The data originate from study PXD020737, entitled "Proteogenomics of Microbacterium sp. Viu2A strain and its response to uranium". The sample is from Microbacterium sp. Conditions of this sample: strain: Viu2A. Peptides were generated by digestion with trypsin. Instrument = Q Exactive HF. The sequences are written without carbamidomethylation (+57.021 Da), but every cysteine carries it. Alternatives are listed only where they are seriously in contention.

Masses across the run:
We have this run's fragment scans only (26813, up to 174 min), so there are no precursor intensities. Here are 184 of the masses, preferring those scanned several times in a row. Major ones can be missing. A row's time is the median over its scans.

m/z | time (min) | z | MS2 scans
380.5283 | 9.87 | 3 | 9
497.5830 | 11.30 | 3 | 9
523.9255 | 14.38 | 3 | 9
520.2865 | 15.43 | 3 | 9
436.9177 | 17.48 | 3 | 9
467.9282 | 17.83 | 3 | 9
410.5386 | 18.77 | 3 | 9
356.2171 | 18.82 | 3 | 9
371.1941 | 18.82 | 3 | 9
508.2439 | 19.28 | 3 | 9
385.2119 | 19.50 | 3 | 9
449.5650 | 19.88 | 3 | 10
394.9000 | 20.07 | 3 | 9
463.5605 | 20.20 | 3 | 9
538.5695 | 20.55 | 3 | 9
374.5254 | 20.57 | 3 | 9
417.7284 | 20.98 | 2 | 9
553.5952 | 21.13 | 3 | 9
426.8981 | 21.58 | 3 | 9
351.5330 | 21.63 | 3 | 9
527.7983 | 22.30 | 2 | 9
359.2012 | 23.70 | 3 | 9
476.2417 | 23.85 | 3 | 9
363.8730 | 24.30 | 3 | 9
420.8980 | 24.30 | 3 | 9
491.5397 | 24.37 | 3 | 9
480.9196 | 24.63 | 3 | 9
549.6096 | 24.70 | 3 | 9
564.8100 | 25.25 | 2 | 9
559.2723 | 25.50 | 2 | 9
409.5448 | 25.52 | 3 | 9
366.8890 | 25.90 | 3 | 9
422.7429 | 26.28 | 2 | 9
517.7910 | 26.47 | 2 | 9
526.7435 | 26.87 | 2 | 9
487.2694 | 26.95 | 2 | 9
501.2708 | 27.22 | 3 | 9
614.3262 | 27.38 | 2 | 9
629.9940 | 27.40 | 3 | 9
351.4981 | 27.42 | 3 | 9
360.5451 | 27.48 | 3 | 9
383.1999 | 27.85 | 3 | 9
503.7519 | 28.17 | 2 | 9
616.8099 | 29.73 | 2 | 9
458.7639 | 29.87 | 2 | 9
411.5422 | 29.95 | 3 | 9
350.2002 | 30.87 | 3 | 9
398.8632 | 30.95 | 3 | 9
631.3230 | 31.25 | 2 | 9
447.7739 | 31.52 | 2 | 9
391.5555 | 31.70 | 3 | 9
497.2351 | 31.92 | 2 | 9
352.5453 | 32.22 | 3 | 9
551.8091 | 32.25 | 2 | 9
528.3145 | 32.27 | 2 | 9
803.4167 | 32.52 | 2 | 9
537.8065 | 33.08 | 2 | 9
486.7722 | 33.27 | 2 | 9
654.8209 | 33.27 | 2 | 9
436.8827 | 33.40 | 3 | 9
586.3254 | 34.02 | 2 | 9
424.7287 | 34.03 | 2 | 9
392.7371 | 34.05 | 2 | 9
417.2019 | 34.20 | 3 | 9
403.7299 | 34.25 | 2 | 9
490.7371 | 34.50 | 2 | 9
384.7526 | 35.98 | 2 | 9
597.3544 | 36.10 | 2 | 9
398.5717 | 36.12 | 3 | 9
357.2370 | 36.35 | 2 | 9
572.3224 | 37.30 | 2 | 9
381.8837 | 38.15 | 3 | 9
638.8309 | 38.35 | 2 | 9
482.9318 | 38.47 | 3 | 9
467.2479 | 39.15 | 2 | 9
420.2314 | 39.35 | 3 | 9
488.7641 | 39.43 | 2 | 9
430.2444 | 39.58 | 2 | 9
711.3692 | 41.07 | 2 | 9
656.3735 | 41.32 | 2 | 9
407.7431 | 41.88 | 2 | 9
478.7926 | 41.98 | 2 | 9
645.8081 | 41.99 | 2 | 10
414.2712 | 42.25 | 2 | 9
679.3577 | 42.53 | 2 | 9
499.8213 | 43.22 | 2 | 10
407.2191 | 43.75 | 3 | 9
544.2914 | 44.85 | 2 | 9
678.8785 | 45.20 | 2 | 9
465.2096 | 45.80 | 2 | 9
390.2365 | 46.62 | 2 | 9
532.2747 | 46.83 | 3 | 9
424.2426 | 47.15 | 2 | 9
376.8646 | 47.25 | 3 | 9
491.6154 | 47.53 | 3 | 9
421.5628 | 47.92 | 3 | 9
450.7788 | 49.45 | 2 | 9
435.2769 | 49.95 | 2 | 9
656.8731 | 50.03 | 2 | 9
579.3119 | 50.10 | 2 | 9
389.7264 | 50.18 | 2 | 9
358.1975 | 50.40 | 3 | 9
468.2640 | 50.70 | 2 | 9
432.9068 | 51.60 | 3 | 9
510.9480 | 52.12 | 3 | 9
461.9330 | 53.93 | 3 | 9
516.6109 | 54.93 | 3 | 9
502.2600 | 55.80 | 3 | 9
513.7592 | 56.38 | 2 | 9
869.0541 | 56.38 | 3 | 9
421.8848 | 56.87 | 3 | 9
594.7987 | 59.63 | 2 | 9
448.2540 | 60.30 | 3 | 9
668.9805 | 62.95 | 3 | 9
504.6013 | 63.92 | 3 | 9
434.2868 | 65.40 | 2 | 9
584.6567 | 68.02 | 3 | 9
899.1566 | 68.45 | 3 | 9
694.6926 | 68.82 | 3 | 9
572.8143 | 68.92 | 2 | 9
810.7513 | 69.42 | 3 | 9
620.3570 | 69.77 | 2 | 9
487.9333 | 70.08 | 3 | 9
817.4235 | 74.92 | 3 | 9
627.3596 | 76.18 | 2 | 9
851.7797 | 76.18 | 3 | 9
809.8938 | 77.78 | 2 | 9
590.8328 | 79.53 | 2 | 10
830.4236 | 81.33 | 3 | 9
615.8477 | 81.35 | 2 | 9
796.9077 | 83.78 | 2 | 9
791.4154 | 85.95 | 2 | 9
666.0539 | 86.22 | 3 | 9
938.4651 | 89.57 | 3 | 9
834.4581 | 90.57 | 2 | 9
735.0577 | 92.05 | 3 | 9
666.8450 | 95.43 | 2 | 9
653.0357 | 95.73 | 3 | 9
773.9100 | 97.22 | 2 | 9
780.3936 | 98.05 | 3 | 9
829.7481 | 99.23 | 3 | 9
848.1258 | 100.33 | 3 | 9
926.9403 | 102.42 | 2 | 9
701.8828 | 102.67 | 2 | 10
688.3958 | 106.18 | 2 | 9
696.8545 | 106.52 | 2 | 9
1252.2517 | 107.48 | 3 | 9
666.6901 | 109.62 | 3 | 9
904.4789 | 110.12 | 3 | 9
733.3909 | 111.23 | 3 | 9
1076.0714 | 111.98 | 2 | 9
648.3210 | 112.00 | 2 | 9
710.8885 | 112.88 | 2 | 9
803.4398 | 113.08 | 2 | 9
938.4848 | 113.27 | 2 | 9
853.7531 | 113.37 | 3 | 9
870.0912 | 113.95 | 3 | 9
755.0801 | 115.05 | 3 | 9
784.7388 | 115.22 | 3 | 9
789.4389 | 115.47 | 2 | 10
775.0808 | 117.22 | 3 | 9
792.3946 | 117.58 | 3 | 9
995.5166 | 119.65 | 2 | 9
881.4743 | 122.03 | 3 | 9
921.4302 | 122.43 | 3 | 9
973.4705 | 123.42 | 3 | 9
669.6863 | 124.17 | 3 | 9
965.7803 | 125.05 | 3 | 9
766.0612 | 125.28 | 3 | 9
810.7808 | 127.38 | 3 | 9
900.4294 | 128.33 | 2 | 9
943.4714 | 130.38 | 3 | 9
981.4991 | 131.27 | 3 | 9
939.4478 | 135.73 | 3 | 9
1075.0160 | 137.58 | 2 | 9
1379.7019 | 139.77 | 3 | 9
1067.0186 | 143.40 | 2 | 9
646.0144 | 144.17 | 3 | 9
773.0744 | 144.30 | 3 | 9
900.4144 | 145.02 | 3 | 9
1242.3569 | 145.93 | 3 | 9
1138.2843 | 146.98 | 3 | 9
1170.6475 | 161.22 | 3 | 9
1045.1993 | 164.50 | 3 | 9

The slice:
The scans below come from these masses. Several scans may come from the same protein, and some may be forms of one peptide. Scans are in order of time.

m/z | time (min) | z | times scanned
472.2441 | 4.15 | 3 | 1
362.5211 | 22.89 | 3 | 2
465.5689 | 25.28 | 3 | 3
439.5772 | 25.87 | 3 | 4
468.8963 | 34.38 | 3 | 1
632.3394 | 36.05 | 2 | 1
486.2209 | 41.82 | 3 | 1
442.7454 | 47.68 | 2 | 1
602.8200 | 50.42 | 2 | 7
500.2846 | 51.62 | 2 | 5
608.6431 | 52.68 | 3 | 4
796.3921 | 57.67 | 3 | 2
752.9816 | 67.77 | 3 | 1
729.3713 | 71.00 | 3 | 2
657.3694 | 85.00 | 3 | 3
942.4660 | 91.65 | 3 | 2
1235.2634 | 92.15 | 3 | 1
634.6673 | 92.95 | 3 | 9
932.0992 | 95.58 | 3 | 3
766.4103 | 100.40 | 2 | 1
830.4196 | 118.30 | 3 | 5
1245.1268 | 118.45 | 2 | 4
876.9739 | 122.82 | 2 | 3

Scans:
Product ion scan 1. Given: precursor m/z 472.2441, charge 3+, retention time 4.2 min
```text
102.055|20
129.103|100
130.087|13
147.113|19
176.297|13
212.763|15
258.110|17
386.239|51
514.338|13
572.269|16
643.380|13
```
Proposed peptide: KADAADEAEKPAAK
Probability: 0.90
Peaks accounted for: {"102.055": "immonium E", "129.103": "y1-H2O+", "130.087": "y1-NH3+", "147.113": "y1+", "258.110": "internal ADA", "386.239": "y4+", "514.338": "y5+", "572.269": "b6+", "643.380": "y6+"}

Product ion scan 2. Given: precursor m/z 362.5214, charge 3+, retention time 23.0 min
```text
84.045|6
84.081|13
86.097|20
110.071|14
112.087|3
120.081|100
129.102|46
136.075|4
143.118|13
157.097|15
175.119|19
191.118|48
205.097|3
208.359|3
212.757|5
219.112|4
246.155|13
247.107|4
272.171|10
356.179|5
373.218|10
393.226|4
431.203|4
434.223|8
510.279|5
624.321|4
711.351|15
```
Proposed peptide: AFGVSNHTPR
Probability: 0.99
Peaks accounted for: {"110.071": "immonium H", "112.087": "immonium R-NH3", "120.081": "immonium F", "129.102": "internal GV-CO", "157.097": "internal GV", "175.119": "y1+", "191.118": "a2+", "205.097": "internal FG", "219.112": "b2+", "272.171": "y2+", "356.179": "y6++", "373.218": "y3+", "434.223": "y8++", "510.279": "y4+", "624.321": "y5+", "711.351": "y6+"}

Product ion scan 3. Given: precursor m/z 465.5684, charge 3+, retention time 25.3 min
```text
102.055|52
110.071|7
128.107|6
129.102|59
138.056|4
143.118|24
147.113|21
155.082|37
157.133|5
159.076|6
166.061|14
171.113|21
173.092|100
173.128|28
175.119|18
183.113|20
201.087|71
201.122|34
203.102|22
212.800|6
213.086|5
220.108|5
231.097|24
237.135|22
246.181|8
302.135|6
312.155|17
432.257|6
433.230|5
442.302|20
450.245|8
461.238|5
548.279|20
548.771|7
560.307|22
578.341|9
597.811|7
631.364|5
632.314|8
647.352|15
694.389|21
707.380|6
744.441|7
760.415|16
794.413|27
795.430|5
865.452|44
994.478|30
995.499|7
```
Proposed peptide: AEVTEASEKQFR
Probability: 0.99
Peaks accounted for: {"102.055": "immonium E", "173.092": "a2+", "175.119": "y1+", "201.087": "b2+", "302.135": "internal TEA", "433.230": "y7++", "450.245": "y3+", "548.279": "y9++", "578.341": "y4+", "597.811": "y10++", "707.380": "y5+", "794.413": "y6+", "865.452": "y7+"}

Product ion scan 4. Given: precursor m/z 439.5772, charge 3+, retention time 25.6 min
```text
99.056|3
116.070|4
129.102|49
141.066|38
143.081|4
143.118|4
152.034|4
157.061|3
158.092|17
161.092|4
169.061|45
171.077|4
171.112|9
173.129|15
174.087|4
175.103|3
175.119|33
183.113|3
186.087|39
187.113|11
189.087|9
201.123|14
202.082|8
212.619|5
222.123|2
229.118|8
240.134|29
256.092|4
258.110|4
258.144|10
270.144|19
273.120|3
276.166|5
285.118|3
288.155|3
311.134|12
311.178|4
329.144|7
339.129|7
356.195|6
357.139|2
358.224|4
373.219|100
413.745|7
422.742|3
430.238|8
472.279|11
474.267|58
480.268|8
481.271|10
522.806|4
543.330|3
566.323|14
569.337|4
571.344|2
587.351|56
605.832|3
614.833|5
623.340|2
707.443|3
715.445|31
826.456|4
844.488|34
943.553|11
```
Proposed peptide: ANSTVEKLTPTR
Probability: 0.99
Peaks accounted for: {"158.092": "a2+", "161.092": "internal ST-CO", "169.061": "b2-NH3+", "171.077": "internal ST-H2O", "173.129": "internal TV-CO", "174.087": "internal NS-CO", "175.119": "y1+", "183.113": "internal TV-H2O", "186.087": "b2+", "187.113": "y3++", "189.087": "internal ST", "201.123": "internal TV", "202.082": "internal NS", "229.118": "internal VE", "240.134": "internal EK-H2O", "256.092": "b3-NH3+", "258.144": "internal EK", "270.144": "internal STV-H2O", "273.120": "b3+", "276.166": "y2+", "288.155": "internal STV", "356.195": "y3-NH3+", "357.139": "b4-NH3+", "358.224": "y6++", "373.219": "y3+", "413.745": "y7-H2O++", "422.742": "y7++", "472.279": "y8++", "474.267": "y4+", "522.806": "y9++", "566.323": "y10++", "569.337": "y5-H2O+", "587.351": "y5+", "614.833": "y11-NH3++", "623.340": "y11++", "715.445": "y6+", "844.488": "y7+", "943.553": "y8+"}

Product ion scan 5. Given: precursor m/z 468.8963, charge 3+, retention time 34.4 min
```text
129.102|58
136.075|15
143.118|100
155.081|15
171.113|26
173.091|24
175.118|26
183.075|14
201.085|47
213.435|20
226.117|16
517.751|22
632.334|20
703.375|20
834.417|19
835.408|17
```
Proposed peptide: EAAVAEMAAKEER
Probability: 0.99
Peaks accounted for: {"143.118": "internal AV-CO", "171.113": "internal AV", "173.091": "a2+", "175.118": "y1+", "183.075": "b2-H2O+", "201.085": "b2+", "517.751": "y9++", "632.334": "y5+", "703.375": "y6+", "834.417": "y7+"}

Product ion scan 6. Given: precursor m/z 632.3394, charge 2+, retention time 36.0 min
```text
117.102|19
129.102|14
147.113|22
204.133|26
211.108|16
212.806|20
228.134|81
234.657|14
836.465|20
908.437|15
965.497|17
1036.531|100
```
Proposed peptide: VQAELRESFGK
Probability: 0.99
Peaks accounted for: {"129.102": "y1-H2O+", "147.113": "y1+", "204.133": "y2+", "211.108": "b2-NH3+", "228.134": "b2+", "836.465": "y7+", "965.497": "y8+", "1036.531": "y9+"}

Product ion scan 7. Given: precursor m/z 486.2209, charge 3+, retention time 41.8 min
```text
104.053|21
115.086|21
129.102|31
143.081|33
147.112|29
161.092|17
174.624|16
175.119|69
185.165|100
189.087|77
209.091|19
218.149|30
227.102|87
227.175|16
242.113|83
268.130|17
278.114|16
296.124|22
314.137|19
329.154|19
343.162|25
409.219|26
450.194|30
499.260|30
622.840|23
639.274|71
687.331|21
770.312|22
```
Proposed peptide: RGDIGSTMDDYAR
Probability: 0.99
Peaks accounted for: {"104.053": "immonium M", "175.119": "y1+", "329.154": "b3+", "343.162": "internal GDIG", "409.219": "y3+", "499.260": "b5+", "639.274": "y5+", "687.331": "b7+", "770.312": "y6+"}

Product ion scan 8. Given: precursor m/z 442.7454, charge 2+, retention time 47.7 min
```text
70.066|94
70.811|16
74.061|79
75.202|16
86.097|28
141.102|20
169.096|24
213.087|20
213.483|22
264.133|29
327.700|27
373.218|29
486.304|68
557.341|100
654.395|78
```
Proposed peptide: (ac)-STPALTPR
Probability: 0.99
Peaks accounted for: {"70.066": "immonium P", "74.061": "immonium T", "86.097": "immonium L/I", "141.102": "internal PA-CO", "169.096": "internal PA", "213.087": "b2-H2O+", "327.700": "y6++", "373.218": "y3+", "486.304": "y4+", "557.341": "y5+", "654.395": "y6+"}

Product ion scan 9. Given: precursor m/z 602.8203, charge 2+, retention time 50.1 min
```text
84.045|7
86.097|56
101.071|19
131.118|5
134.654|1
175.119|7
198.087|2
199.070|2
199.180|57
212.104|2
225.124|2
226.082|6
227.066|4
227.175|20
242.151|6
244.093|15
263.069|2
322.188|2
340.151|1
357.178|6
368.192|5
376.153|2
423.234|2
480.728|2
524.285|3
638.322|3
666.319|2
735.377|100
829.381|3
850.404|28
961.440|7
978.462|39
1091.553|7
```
Proposed peptide: ILQDPNTTFR
Probability: 0.99
Peaks accounted for: {"84.045": "immonium Q-NH3", "86.097": "immonium L/I", "101.071": "immonium Q", "175.119": "y1+", "199.180": "a2+", "212.104": "internal PN", "227.175": "b2+", "242.151": "internal LQ", "244.093": "internal QD", "322.188": "y2+", "357.178": "internal LQD", "368.192": "y6++", "423.234": "y3+", "480.728": "y8-H2O++", "524.285": "y4+", "638.322": "y5+", "735.377": "y6+", "850.404": "y7+", "961.440": "y8-NH3+", "978.462": "y8+", "1091.553": "y9+"}

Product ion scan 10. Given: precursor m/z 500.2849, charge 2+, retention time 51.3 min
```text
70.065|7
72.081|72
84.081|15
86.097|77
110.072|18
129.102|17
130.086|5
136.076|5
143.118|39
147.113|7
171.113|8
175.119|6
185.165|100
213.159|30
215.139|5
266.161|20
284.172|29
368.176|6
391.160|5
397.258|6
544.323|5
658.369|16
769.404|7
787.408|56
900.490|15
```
Proposed peptide: VLENFLHK
Probability: 0.99
Peaks accounted for: {"72.081": "immonium V", "84.081": "immonium K-NH3", "86.097": "immonium L/I", "110.072": "immonium H", "129.102": "y1-H2O+", "130.086": "y1-NH3+", "147.113": "y1+", "185.165": "a2+", "213.159": "b2+", "266.161": "y2-H2O+", "284.172": "y2+", "391.160": "internal ENF", "397.258": "y3+", "544.323": "y4+", "658.369": "y5+", "769.404": "y6-H2O+", "787.408": "y6+", "900.490": "y7+"}

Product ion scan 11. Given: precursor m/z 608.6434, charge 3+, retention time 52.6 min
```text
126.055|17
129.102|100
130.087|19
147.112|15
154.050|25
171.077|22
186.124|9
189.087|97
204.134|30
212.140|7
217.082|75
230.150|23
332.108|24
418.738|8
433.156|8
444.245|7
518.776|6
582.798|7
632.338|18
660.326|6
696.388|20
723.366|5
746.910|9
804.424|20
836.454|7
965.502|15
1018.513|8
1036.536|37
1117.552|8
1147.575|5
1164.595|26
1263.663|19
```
Against scan 6, the neutral mass is about 560.24 Da heavier. The peaks in common include that scan's y1+, y2+, y7+, y8+ and y9+.
Proposed peptide: SEDTKVQAELRESFGK
Probability: 0.99
Peaks accounted for: {"129.102": "y1-H2O+", "130.087": "y1-NH3+", "147.112": "y1+", "186.124": "y2-H2O+", "189.087": "a2+", "204.134": "y2+", "212.140": "internal TK-H2O", "217.082": "b2+", "230.150": "internal TK", "332.108": "b3+", "418.738": "y7++", "433.156": "b4+", "444.245": "internal DTKV", "518.776": "y9++", "582.798": "y10++", "632.338": "y11++", "660.326": "b6+", "696.388": "y12++", "723.366": "y6+", "746.910": "y13++", "804.424": "y14++", "836.454": "y7+", "965.502": "y8+", "1018.513": "y9-H2O+", "1036.536": "y9+", "1147.575": "y10-NH3+", "1164.595": "y10+", "1263.663": "y11+"}

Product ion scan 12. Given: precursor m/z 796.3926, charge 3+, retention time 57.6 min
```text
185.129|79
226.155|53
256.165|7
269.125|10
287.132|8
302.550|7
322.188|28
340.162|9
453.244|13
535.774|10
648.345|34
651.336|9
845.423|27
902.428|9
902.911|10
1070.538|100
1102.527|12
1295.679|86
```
Proposed peptide: IAAGGTIDYDDPKPQGHSIEFR
Probability: 0.90
Peaks accounted for: {"185.129": "b2+", "226.155": "internal PK", "256.165": "b3+", "322.188": "y2+", "453.244": "b6-H2O+", "535.774": "y9++", "648.345": "y11++", "651.336": "y5+", "845.423": "y7+", "902.428": "y15++", "1070.538": "y9+", "1295.679": "y11+"}

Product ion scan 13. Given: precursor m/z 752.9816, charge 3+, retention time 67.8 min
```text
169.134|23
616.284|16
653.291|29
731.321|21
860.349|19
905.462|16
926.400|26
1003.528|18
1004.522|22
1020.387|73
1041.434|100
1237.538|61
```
Proposed peptide: DRACIDECPVDCIYEGER
Probability: 0.90
Peaks accounted for: {"616.284": "b5+", "653.291": "y5+", "731.321": "b6+", "860.349": "b7+", "926.400": "y7+", "1020.387": "b8+", "1041.434": "y8+", "1237.538": "y10+"}

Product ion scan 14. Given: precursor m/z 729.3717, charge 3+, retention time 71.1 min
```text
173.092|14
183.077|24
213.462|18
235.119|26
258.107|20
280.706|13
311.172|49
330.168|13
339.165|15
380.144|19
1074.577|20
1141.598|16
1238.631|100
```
Proposed peptide: EAGVYSEIVPHTATAEEIAAK
Probability: 0.60
Alternative assignments: another sequence or form (0.40)
Peaks accounted for: {"173.092": "a2+", "183.077": "b2-H2O+", "235.119": "internal PH", "258.107": "b3+", "330.168": "internal SEI", "339.165": "b4-H2O+", "380.144": "internal YSE", "1141.598": "y11+", "1238.631": "y12+"}

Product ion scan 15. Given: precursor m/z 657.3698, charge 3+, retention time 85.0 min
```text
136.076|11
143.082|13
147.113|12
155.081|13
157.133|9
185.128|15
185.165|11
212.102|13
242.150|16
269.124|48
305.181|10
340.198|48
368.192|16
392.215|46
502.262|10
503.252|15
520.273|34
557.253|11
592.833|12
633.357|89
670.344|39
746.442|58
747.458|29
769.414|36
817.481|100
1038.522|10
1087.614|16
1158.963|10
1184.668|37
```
Proposed peptide: unassigned

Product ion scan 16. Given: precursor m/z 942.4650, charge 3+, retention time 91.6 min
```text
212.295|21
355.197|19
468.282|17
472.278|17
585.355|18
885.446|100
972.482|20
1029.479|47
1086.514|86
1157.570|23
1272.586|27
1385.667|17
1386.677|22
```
Proposed peptide: TAVSLIGASDPGAGGSVLDAGGSPEQNLER
Probability: 0.90
Peaks accounted for: {"472.278": "b5+", "585.355": "b6+", "885.446": "y7+", "972.482": "y8+", "1029.479": "y9+", "1086.514": "y10+", "1157.570": "y11+", "1272.586": "y12+", "1385.667": "y13+", "1386.677": "y13+ iso1"}

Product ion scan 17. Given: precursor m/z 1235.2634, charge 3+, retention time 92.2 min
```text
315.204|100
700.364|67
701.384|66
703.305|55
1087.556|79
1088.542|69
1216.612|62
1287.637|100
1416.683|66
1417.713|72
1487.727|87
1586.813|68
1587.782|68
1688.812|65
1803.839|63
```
Proposed peptide: VVDSNGKPVDLSDFIVTDDEAAEAESAEVEEKPAK
Probability: 0.90
Peaks accounted for: {"315.204": "y3+", "700.364": "b7+", "701.384": "y6+", "1087.556": "y10+", "1216.612": "y11+", "1287.637": "y12+", "1416.683": "y13+", "1487.727": "y14+", "1586.813": "b15+"}

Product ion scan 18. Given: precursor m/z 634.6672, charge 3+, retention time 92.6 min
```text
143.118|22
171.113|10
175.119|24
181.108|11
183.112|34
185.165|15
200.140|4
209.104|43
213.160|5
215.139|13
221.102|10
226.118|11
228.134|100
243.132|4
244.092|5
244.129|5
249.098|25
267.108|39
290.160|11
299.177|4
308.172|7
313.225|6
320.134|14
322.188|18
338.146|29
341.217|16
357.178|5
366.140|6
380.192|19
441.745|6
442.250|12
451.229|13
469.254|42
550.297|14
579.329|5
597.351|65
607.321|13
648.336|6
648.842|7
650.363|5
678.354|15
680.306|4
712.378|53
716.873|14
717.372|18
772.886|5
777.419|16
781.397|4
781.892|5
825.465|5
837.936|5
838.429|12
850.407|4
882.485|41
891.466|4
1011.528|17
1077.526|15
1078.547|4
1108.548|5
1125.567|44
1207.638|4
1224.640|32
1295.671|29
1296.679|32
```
Proposed peptide: GAVIEHAVNEGLDKFFR
Probability: 0.99
Peaks accounted for: {"143.118": "internal AV-CO", "171.113": "internal AV", "175.119": "y1+", "181.108": "internal HA-CO", "185.165": "internal VI-CO", "200.140": "a3+", "209.104": "internal HA", "213.160": "internal VI", "215.139": "internal IE-CO", "228.134": "b3+", "243.132": "internal IE", "244.092": "internal NE", "244.129": "internal DK", "249.098": "internal EH-H2O", "267.108": "internal EH", "299.177": "y4++", "308.172": "internal HAV", "313.225": "a4+", "320.134": "internal EHA-H2O", "322.188": "y2+", "338.146": "internal EHA", "341.217": "b4+", "380.192": "internal IEH", "441.745": "y7++", "451.229": "internal IEHA", "469.254": "y3+", "579.329": "a6+", "597.351": "y4+", "607.321": "b6+", "648.336": "y11++", "648.842": "y11++ iso1", "650.363": "a7+", "678.354": "b7+", "712.378": "y5+", "716.873": "y12++", "717.372": "b14++", "772.886": "y13-NH3++", "777.419": "b8+", "781.397": "y13++", "781.892": "b15-H2O++", "825.465": "y6+", "837.936": "y14++", "882.485": "y7+", "891.466": "b9+", "1011.528": "y8+", "1077.526": "b11+", "1108.548": "y9-NH3+", "1125.567": "y9+", "1224.640": "y10+", "1295.671": "y11+", "1296.679": "y11+ iso1"}

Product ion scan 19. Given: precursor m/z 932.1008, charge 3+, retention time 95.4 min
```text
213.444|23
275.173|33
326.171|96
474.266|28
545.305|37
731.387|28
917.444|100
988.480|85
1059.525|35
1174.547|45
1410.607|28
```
Proposed peptide: LTQGEAGTETSYGDPLDAAGEWAAQGAK
Probability: 0.90
Peaks accounted for: {"275.173": "y3+", "326.171": "b3-NH3+", "474.266": "y5+", "545.305": "y6+", "731.387": "y7+", "917.444": "y9+", "988.480": "y10+", "1059.525": "y11+", "1174.547": "y12+", "1410.607": "b14+"}

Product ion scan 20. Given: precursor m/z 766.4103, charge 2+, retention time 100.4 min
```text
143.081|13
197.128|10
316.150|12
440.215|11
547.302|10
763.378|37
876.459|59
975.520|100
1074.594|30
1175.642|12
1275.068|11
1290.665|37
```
Proposed peptide: AAVDTVVLTDWVSR
Probability: 0.99
Peaks accounted for: {"143.081": "b2+", "316.150": "internal VDT", "440.215": "b5-H2O+", "547.302": "y4+", "763.378": "y6+", "876.459": "y7+", "975.520": "y8+", "1074.594": "y9+", "1175.642": "y10+", "1290.665": "y11+"}

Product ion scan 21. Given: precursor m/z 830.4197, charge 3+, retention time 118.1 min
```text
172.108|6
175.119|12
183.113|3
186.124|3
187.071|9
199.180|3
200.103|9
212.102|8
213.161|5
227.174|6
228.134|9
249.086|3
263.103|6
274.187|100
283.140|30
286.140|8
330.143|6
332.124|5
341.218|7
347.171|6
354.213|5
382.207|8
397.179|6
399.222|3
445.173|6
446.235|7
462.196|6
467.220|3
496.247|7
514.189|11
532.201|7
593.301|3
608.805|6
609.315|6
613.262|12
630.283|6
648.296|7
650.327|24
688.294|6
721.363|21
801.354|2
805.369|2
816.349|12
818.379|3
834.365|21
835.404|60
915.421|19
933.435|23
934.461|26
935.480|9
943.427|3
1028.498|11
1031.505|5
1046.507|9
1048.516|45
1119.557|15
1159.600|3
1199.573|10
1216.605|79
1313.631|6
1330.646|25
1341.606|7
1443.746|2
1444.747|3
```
Proposed peptide: QAFDSVGEVLLNPANVNAGFGDVR
Probability: 0.99
Peaks accounted for: {"172.108": "a2+", "175.119": "y1+", "187.071": "internal GE", "199.180": "internal LL-CO", "200.103": "b2+", "212.102": "internal NP", "213.161": "internal VL", "227.174": "internal LL", "228.134": "internal LN", "263.103": "internal FD", "274.187": "y2+", "283.140": "internal NPA", "286.140": "internal VGE", "330.143": "b3-NH3+", "341.218": "internal LLN", "347.171": "b3+", "382.207": "internal PANV", "397.179": "internal NPAN", "399.222": "internal GEVL", "445.173": "b4-NH3+", "446.235": "y4+", "462.196": "b4+", "496.247": "internal PANVN", "532.201": "b5-NH3+", "593.301": "y5+", "608.805": "y12++", "630.283": "b6-H2O+", "648.296": "b6+", "650.327": "y6+", "688.294": "b7-NH3+", "721.363": "y7+", "816.349": "b8-H2O+", "818.379": "y8-NH3+", "834.365": "b8+", "835.404": "y8+", "915.421": "b9-H2O+", "933.435": "b9+", "934.461": "y9+", "1028.498": "b10-H2O+", "1046.507": "b10+", "1048.516": "y10+", "1119.557": "y11+", "1159.600": "b11+", "1199.573": "y12-NH3+", "1216.605": "y12+", "1313.631": "y13-NH3+", "1330.646": "y13+", "1443.746": "y14+", "1444.747": "y14+ iso1"}

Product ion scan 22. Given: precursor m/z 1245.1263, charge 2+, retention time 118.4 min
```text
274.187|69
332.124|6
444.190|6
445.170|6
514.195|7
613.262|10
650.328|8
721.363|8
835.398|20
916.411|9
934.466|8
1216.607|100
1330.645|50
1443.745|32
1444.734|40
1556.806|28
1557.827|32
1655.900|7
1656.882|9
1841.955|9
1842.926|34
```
Same neutral mass as scan 21, at another charge and at about the same time. Recurring here: scan 21's y2+, y6+, y7+, y8+, y9+, y12+, y13+ and y14+.
Proposed peptide: QAFDSVGEVLLNPANVNAGFGDVR
Probability: 0.90
Peaks accounted for: {"274.187": "y2+", "444.190": "b4-H2O+", "445.170": "b4-NH3+", "650.328": "y6+", "721.363": "y7+", "835.398": "y8+", "916.411": "b9-NH3+", "934.466": "y9+", "1216.607": "y12+", "1330.645": "y13+", "1443.745": "y14+", "1556.806": "y15+", "1655.900": "y16+", "1841.955": "y18+"}

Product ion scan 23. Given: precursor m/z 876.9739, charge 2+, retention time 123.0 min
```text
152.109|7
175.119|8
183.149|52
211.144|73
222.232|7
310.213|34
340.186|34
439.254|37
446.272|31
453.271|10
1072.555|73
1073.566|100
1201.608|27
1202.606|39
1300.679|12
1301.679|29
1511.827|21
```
Proposed peptide: (ac)-SIPLVEPTALEDGTLR
Probability: 0.90
Peaks accounted for: {"175.119": "y1+", "310.213": "internal PLV", "340.186": "b3+", "439.254": "internal PLVE", "446.272": "y4+", "453.271": "b4+", "1072.555": "y10+", "1201.608": "y11+", "1202.606": "y11+ iso1", "1300.679": "y12+"}

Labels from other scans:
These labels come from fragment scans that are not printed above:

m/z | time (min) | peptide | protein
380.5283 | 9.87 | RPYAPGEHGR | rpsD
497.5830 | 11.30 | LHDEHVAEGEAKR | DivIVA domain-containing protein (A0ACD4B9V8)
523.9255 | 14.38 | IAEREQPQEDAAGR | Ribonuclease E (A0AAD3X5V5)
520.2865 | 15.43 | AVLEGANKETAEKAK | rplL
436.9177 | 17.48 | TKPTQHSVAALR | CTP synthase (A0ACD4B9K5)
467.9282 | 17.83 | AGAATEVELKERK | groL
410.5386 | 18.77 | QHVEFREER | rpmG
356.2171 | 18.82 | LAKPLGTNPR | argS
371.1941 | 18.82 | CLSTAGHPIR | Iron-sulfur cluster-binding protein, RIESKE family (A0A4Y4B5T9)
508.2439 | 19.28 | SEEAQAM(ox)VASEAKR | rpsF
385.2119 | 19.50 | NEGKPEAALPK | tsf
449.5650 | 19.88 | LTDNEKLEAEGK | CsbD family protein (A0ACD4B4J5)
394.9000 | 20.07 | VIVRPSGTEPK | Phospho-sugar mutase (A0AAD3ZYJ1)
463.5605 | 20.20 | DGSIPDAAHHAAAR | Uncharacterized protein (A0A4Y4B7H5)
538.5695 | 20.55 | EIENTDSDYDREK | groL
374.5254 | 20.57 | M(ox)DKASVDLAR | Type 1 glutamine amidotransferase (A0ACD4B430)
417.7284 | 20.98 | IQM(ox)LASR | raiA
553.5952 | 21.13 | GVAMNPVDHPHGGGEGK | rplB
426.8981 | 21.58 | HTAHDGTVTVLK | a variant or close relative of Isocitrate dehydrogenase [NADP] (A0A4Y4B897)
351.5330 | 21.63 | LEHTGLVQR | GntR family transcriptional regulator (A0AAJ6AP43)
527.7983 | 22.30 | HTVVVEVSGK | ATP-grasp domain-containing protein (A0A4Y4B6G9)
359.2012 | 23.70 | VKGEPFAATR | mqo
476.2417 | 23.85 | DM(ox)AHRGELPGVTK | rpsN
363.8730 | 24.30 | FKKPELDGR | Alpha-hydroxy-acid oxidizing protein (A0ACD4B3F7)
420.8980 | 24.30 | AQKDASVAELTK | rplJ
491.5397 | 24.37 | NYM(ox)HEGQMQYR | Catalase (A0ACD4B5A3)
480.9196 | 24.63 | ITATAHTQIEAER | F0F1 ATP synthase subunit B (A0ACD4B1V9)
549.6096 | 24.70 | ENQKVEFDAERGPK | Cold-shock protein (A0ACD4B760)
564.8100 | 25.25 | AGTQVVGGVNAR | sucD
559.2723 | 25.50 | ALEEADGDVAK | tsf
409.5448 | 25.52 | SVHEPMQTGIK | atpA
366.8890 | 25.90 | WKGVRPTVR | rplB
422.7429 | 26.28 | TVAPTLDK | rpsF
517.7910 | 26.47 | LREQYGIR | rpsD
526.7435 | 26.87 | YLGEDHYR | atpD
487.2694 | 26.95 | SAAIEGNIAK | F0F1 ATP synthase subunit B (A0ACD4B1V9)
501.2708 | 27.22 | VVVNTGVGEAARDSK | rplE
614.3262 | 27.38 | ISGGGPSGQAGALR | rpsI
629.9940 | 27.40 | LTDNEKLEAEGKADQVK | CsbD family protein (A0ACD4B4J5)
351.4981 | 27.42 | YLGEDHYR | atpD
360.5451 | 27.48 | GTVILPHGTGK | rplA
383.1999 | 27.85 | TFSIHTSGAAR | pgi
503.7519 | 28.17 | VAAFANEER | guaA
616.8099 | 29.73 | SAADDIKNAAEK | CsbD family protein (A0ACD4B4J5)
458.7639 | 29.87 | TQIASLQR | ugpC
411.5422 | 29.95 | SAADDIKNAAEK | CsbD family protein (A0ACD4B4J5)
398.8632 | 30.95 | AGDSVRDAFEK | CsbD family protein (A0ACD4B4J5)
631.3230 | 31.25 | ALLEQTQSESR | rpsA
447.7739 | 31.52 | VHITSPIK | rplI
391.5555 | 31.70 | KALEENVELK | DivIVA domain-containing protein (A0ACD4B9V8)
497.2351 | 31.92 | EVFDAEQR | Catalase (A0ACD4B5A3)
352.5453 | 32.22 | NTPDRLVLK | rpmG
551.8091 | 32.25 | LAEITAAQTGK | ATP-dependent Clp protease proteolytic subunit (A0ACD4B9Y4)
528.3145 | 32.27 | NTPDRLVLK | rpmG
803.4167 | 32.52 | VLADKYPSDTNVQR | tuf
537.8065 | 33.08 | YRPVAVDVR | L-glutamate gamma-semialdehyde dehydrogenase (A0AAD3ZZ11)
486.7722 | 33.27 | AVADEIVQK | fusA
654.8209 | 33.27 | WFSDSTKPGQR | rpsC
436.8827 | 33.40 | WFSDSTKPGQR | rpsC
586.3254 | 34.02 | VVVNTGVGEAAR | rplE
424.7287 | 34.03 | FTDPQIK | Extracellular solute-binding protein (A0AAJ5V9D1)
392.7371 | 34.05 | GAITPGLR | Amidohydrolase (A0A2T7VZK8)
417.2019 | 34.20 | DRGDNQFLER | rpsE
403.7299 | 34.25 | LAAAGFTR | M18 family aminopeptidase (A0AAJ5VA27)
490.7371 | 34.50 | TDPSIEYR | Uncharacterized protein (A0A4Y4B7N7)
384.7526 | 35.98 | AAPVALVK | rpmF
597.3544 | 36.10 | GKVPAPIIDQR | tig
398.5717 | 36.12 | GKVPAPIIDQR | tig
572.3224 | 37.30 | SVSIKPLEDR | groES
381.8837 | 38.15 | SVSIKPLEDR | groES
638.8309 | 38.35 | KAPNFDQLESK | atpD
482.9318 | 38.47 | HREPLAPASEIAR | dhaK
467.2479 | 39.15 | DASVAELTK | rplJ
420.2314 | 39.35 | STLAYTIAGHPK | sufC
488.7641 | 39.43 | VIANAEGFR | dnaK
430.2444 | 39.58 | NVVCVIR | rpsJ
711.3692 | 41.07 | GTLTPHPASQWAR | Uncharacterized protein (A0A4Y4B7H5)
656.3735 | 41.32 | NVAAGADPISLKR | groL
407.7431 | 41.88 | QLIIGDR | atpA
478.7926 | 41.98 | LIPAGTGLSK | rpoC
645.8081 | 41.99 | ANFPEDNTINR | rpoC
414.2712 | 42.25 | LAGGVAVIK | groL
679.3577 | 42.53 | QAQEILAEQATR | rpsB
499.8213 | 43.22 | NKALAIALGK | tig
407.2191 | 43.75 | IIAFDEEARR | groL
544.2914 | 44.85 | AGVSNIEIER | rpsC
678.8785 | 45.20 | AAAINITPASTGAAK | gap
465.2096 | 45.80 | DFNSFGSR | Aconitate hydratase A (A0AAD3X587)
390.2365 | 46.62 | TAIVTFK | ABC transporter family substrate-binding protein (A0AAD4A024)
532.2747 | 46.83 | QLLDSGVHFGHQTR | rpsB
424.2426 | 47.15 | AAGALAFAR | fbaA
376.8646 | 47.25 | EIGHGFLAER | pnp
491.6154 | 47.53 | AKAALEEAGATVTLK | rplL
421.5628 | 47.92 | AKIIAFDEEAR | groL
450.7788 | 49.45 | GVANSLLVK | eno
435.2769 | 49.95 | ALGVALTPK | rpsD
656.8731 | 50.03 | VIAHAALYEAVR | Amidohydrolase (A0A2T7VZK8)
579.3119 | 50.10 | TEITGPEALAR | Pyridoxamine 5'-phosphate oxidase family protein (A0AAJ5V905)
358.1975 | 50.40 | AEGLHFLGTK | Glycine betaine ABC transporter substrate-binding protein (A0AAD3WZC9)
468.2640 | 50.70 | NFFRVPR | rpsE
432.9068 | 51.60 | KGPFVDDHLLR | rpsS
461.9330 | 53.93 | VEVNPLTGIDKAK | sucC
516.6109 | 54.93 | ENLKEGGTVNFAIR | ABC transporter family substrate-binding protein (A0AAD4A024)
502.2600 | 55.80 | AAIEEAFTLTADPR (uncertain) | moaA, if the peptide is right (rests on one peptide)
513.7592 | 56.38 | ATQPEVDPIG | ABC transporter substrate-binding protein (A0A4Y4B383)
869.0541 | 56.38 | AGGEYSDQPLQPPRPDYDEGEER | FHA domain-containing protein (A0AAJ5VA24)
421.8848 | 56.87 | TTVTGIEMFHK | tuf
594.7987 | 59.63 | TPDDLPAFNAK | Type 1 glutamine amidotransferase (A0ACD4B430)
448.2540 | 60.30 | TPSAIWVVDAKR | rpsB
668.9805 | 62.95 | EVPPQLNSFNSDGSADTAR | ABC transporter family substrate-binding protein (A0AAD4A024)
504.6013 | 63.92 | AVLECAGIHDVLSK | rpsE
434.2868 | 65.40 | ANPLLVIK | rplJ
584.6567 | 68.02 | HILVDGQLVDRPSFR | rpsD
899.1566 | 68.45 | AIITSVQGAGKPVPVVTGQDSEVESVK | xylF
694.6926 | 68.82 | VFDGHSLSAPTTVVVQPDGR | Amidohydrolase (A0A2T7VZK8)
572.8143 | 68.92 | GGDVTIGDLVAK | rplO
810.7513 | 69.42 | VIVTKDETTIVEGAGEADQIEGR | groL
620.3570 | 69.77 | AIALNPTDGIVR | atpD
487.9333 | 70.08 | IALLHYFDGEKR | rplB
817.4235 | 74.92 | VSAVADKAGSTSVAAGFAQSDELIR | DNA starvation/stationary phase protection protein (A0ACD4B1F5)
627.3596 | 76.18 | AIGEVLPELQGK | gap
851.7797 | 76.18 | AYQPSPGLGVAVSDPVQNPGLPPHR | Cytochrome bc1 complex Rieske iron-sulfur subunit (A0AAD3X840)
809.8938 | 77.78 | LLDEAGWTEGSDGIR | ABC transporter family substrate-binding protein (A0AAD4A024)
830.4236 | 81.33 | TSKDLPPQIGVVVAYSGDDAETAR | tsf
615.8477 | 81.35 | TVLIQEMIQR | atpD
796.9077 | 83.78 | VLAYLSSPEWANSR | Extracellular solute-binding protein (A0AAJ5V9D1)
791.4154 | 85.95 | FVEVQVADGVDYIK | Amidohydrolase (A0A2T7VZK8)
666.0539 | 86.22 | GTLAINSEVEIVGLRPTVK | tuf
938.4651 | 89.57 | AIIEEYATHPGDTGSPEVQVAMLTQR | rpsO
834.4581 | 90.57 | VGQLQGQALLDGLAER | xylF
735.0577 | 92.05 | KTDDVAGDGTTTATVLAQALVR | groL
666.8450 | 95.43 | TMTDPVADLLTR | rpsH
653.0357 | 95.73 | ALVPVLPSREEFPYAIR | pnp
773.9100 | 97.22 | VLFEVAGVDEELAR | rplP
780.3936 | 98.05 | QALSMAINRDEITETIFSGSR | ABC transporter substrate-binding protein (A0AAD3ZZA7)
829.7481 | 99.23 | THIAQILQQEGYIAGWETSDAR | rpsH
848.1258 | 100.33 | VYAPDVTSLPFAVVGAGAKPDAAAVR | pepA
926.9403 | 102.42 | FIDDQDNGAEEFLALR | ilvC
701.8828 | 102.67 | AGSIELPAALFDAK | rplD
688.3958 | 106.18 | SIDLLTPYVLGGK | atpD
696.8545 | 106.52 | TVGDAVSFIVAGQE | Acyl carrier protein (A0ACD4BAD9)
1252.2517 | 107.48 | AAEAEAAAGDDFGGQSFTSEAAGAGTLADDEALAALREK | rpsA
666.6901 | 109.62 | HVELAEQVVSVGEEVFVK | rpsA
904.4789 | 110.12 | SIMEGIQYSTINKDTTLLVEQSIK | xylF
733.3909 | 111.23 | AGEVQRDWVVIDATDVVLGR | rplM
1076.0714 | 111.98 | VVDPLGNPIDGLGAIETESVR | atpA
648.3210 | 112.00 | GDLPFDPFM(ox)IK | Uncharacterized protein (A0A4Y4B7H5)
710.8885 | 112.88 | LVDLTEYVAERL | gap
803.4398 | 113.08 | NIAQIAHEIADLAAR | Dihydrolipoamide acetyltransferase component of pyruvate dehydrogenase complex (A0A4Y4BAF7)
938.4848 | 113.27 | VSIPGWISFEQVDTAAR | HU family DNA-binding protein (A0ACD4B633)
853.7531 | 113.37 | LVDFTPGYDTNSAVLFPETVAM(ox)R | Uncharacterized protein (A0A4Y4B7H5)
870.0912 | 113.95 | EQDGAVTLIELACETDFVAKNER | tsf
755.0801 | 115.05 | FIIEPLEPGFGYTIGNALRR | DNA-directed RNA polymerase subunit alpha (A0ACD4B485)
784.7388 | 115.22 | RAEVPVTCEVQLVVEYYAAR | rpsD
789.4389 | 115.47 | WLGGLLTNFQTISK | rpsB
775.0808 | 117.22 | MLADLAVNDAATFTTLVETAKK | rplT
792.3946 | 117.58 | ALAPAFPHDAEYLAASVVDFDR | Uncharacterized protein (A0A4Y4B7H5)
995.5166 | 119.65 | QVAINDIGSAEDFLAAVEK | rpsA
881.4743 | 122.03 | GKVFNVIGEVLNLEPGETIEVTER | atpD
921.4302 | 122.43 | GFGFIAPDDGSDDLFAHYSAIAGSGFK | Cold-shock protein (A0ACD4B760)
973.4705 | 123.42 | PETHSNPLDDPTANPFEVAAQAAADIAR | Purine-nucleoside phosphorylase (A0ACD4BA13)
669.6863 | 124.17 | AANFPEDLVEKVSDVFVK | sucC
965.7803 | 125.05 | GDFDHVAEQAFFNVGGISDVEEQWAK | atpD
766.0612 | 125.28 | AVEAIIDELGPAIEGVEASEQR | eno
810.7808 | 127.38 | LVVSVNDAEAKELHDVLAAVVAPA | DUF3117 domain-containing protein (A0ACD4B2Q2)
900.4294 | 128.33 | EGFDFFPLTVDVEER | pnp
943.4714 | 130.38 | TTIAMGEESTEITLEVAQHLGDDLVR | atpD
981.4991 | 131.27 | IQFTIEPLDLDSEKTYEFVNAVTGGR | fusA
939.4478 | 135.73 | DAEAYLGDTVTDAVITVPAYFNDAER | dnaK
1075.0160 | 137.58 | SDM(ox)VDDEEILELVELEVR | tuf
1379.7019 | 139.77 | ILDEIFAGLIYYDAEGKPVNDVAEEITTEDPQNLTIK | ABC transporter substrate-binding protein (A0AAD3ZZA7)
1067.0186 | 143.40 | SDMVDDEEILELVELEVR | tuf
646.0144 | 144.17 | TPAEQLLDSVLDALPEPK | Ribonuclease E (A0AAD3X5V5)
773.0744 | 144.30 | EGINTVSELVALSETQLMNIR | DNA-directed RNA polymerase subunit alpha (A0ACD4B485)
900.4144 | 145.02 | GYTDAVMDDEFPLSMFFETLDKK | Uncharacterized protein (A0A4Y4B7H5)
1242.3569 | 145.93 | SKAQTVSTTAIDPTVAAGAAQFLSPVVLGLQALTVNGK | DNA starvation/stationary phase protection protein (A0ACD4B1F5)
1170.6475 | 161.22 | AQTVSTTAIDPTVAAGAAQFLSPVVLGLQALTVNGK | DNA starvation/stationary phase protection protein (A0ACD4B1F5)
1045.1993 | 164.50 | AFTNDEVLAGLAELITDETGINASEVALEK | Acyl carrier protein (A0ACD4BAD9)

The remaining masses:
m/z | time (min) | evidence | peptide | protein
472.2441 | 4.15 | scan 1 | KADAADEAEKPAAK | tig
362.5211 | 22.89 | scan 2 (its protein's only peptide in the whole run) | AFGVSNHTPR | Aldo/keto reductase (A0A4Y4B2A8) (rests on one peptide)
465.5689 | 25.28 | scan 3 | AEVTEASEKQFR | tig
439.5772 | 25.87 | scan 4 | ANSTVEKLTPTR | tig
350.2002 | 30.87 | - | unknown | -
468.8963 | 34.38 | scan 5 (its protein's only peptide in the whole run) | EAAVAEMAAKEER | Cation:dicarboxylase symporter family transporter (A0AAJ5SL49) (rests on one peptide)
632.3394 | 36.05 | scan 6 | VQAELRESFGK | rplY
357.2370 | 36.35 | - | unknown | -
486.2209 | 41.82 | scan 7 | RGDIGSTMDDYAR | pyrF
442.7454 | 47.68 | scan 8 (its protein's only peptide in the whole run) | (ac)-STPALTPR | hisB (rests on one peptide)
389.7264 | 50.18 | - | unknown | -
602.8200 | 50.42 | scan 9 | ILQDPNTTFR | Extracellular solute-binding protein (A0AAJ5V9D1)
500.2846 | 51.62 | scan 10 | VLENFLHK | guaA
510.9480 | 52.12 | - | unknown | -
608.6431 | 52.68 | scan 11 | SEDTKVQAELRESFGK | rplY
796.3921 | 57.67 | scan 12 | IAAGGTIDYDDPKPQGHSIEFR | ATP-grasp domain-containing protein (A0A4Y4B6G9)
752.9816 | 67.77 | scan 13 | DRACIDECPVDCIYEGER | Ferredoxin family protein (A0ACD4B2L4)
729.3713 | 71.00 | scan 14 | EAGVYSEIVPHTATAEEIAAK (uncertain) | guaA, if the peptide is right
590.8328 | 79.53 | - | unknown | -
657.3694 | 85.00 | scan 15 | unknown | -
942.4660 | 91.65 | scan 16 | TAVSLIGASDPGAGGSVLDAGGSPEQNLER | Citrate synthase (A0AAD3ZYN8)
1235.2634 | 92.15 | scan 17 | VVDSNGKPVDLSDFIVTDDEAAEAESAEVEEKPAK | tig
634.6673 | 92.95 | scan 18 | GAVIEHAVNEGLDKFFR | tig
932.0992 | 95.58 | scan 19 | LTQGEAGTETSYGDPLDAAGEWAAQGAK | hisA
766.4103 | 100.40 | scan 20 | AAVDTVVLTDWVSR | Dihydroxyacetone kinase subunit L (A0A4Y4B3P7)
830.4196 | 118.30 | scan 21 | QAFDSVGEVLLNPANVNAGFGDVR | Extracellular solute-binding protein (A0AAJ5V9D1)
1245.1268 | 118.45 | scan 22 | QAFDSVGEVLLNPANVNAGFGDVR | Extracellular solute-binding protein (A0AAJ5V9D1)
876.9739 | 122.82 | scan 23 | (ac)-SIPLVEPTALEDGTLR | rnj
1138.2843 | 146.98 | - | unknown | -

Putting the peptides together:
- Scans 1, 3, 4, 17 and 18: 5 peptides of Trigger factor (tig, A0A4Y4B2X6, Microbacterium maritypicum). These scans cover residues 2-13, 62-78, 327-338, 409-443 and 459-472 of its 489 residues.
- Scans 6 and 11: 2 peptides of Large ribosomal subunit protein bL25 (rplY, A0A4Y4B805, Microbacterium maritypicum). These scans cover residues 2-17 of its 203 residues.
- Scans 9, 21 and 22: 2 peptides of Extracellular solute-binding protein (PWF71_13310, A0AAJ5V9D1, Microbacterium maritypicum). These scans cover residues 243-266 and 386-395 of its 438 residues.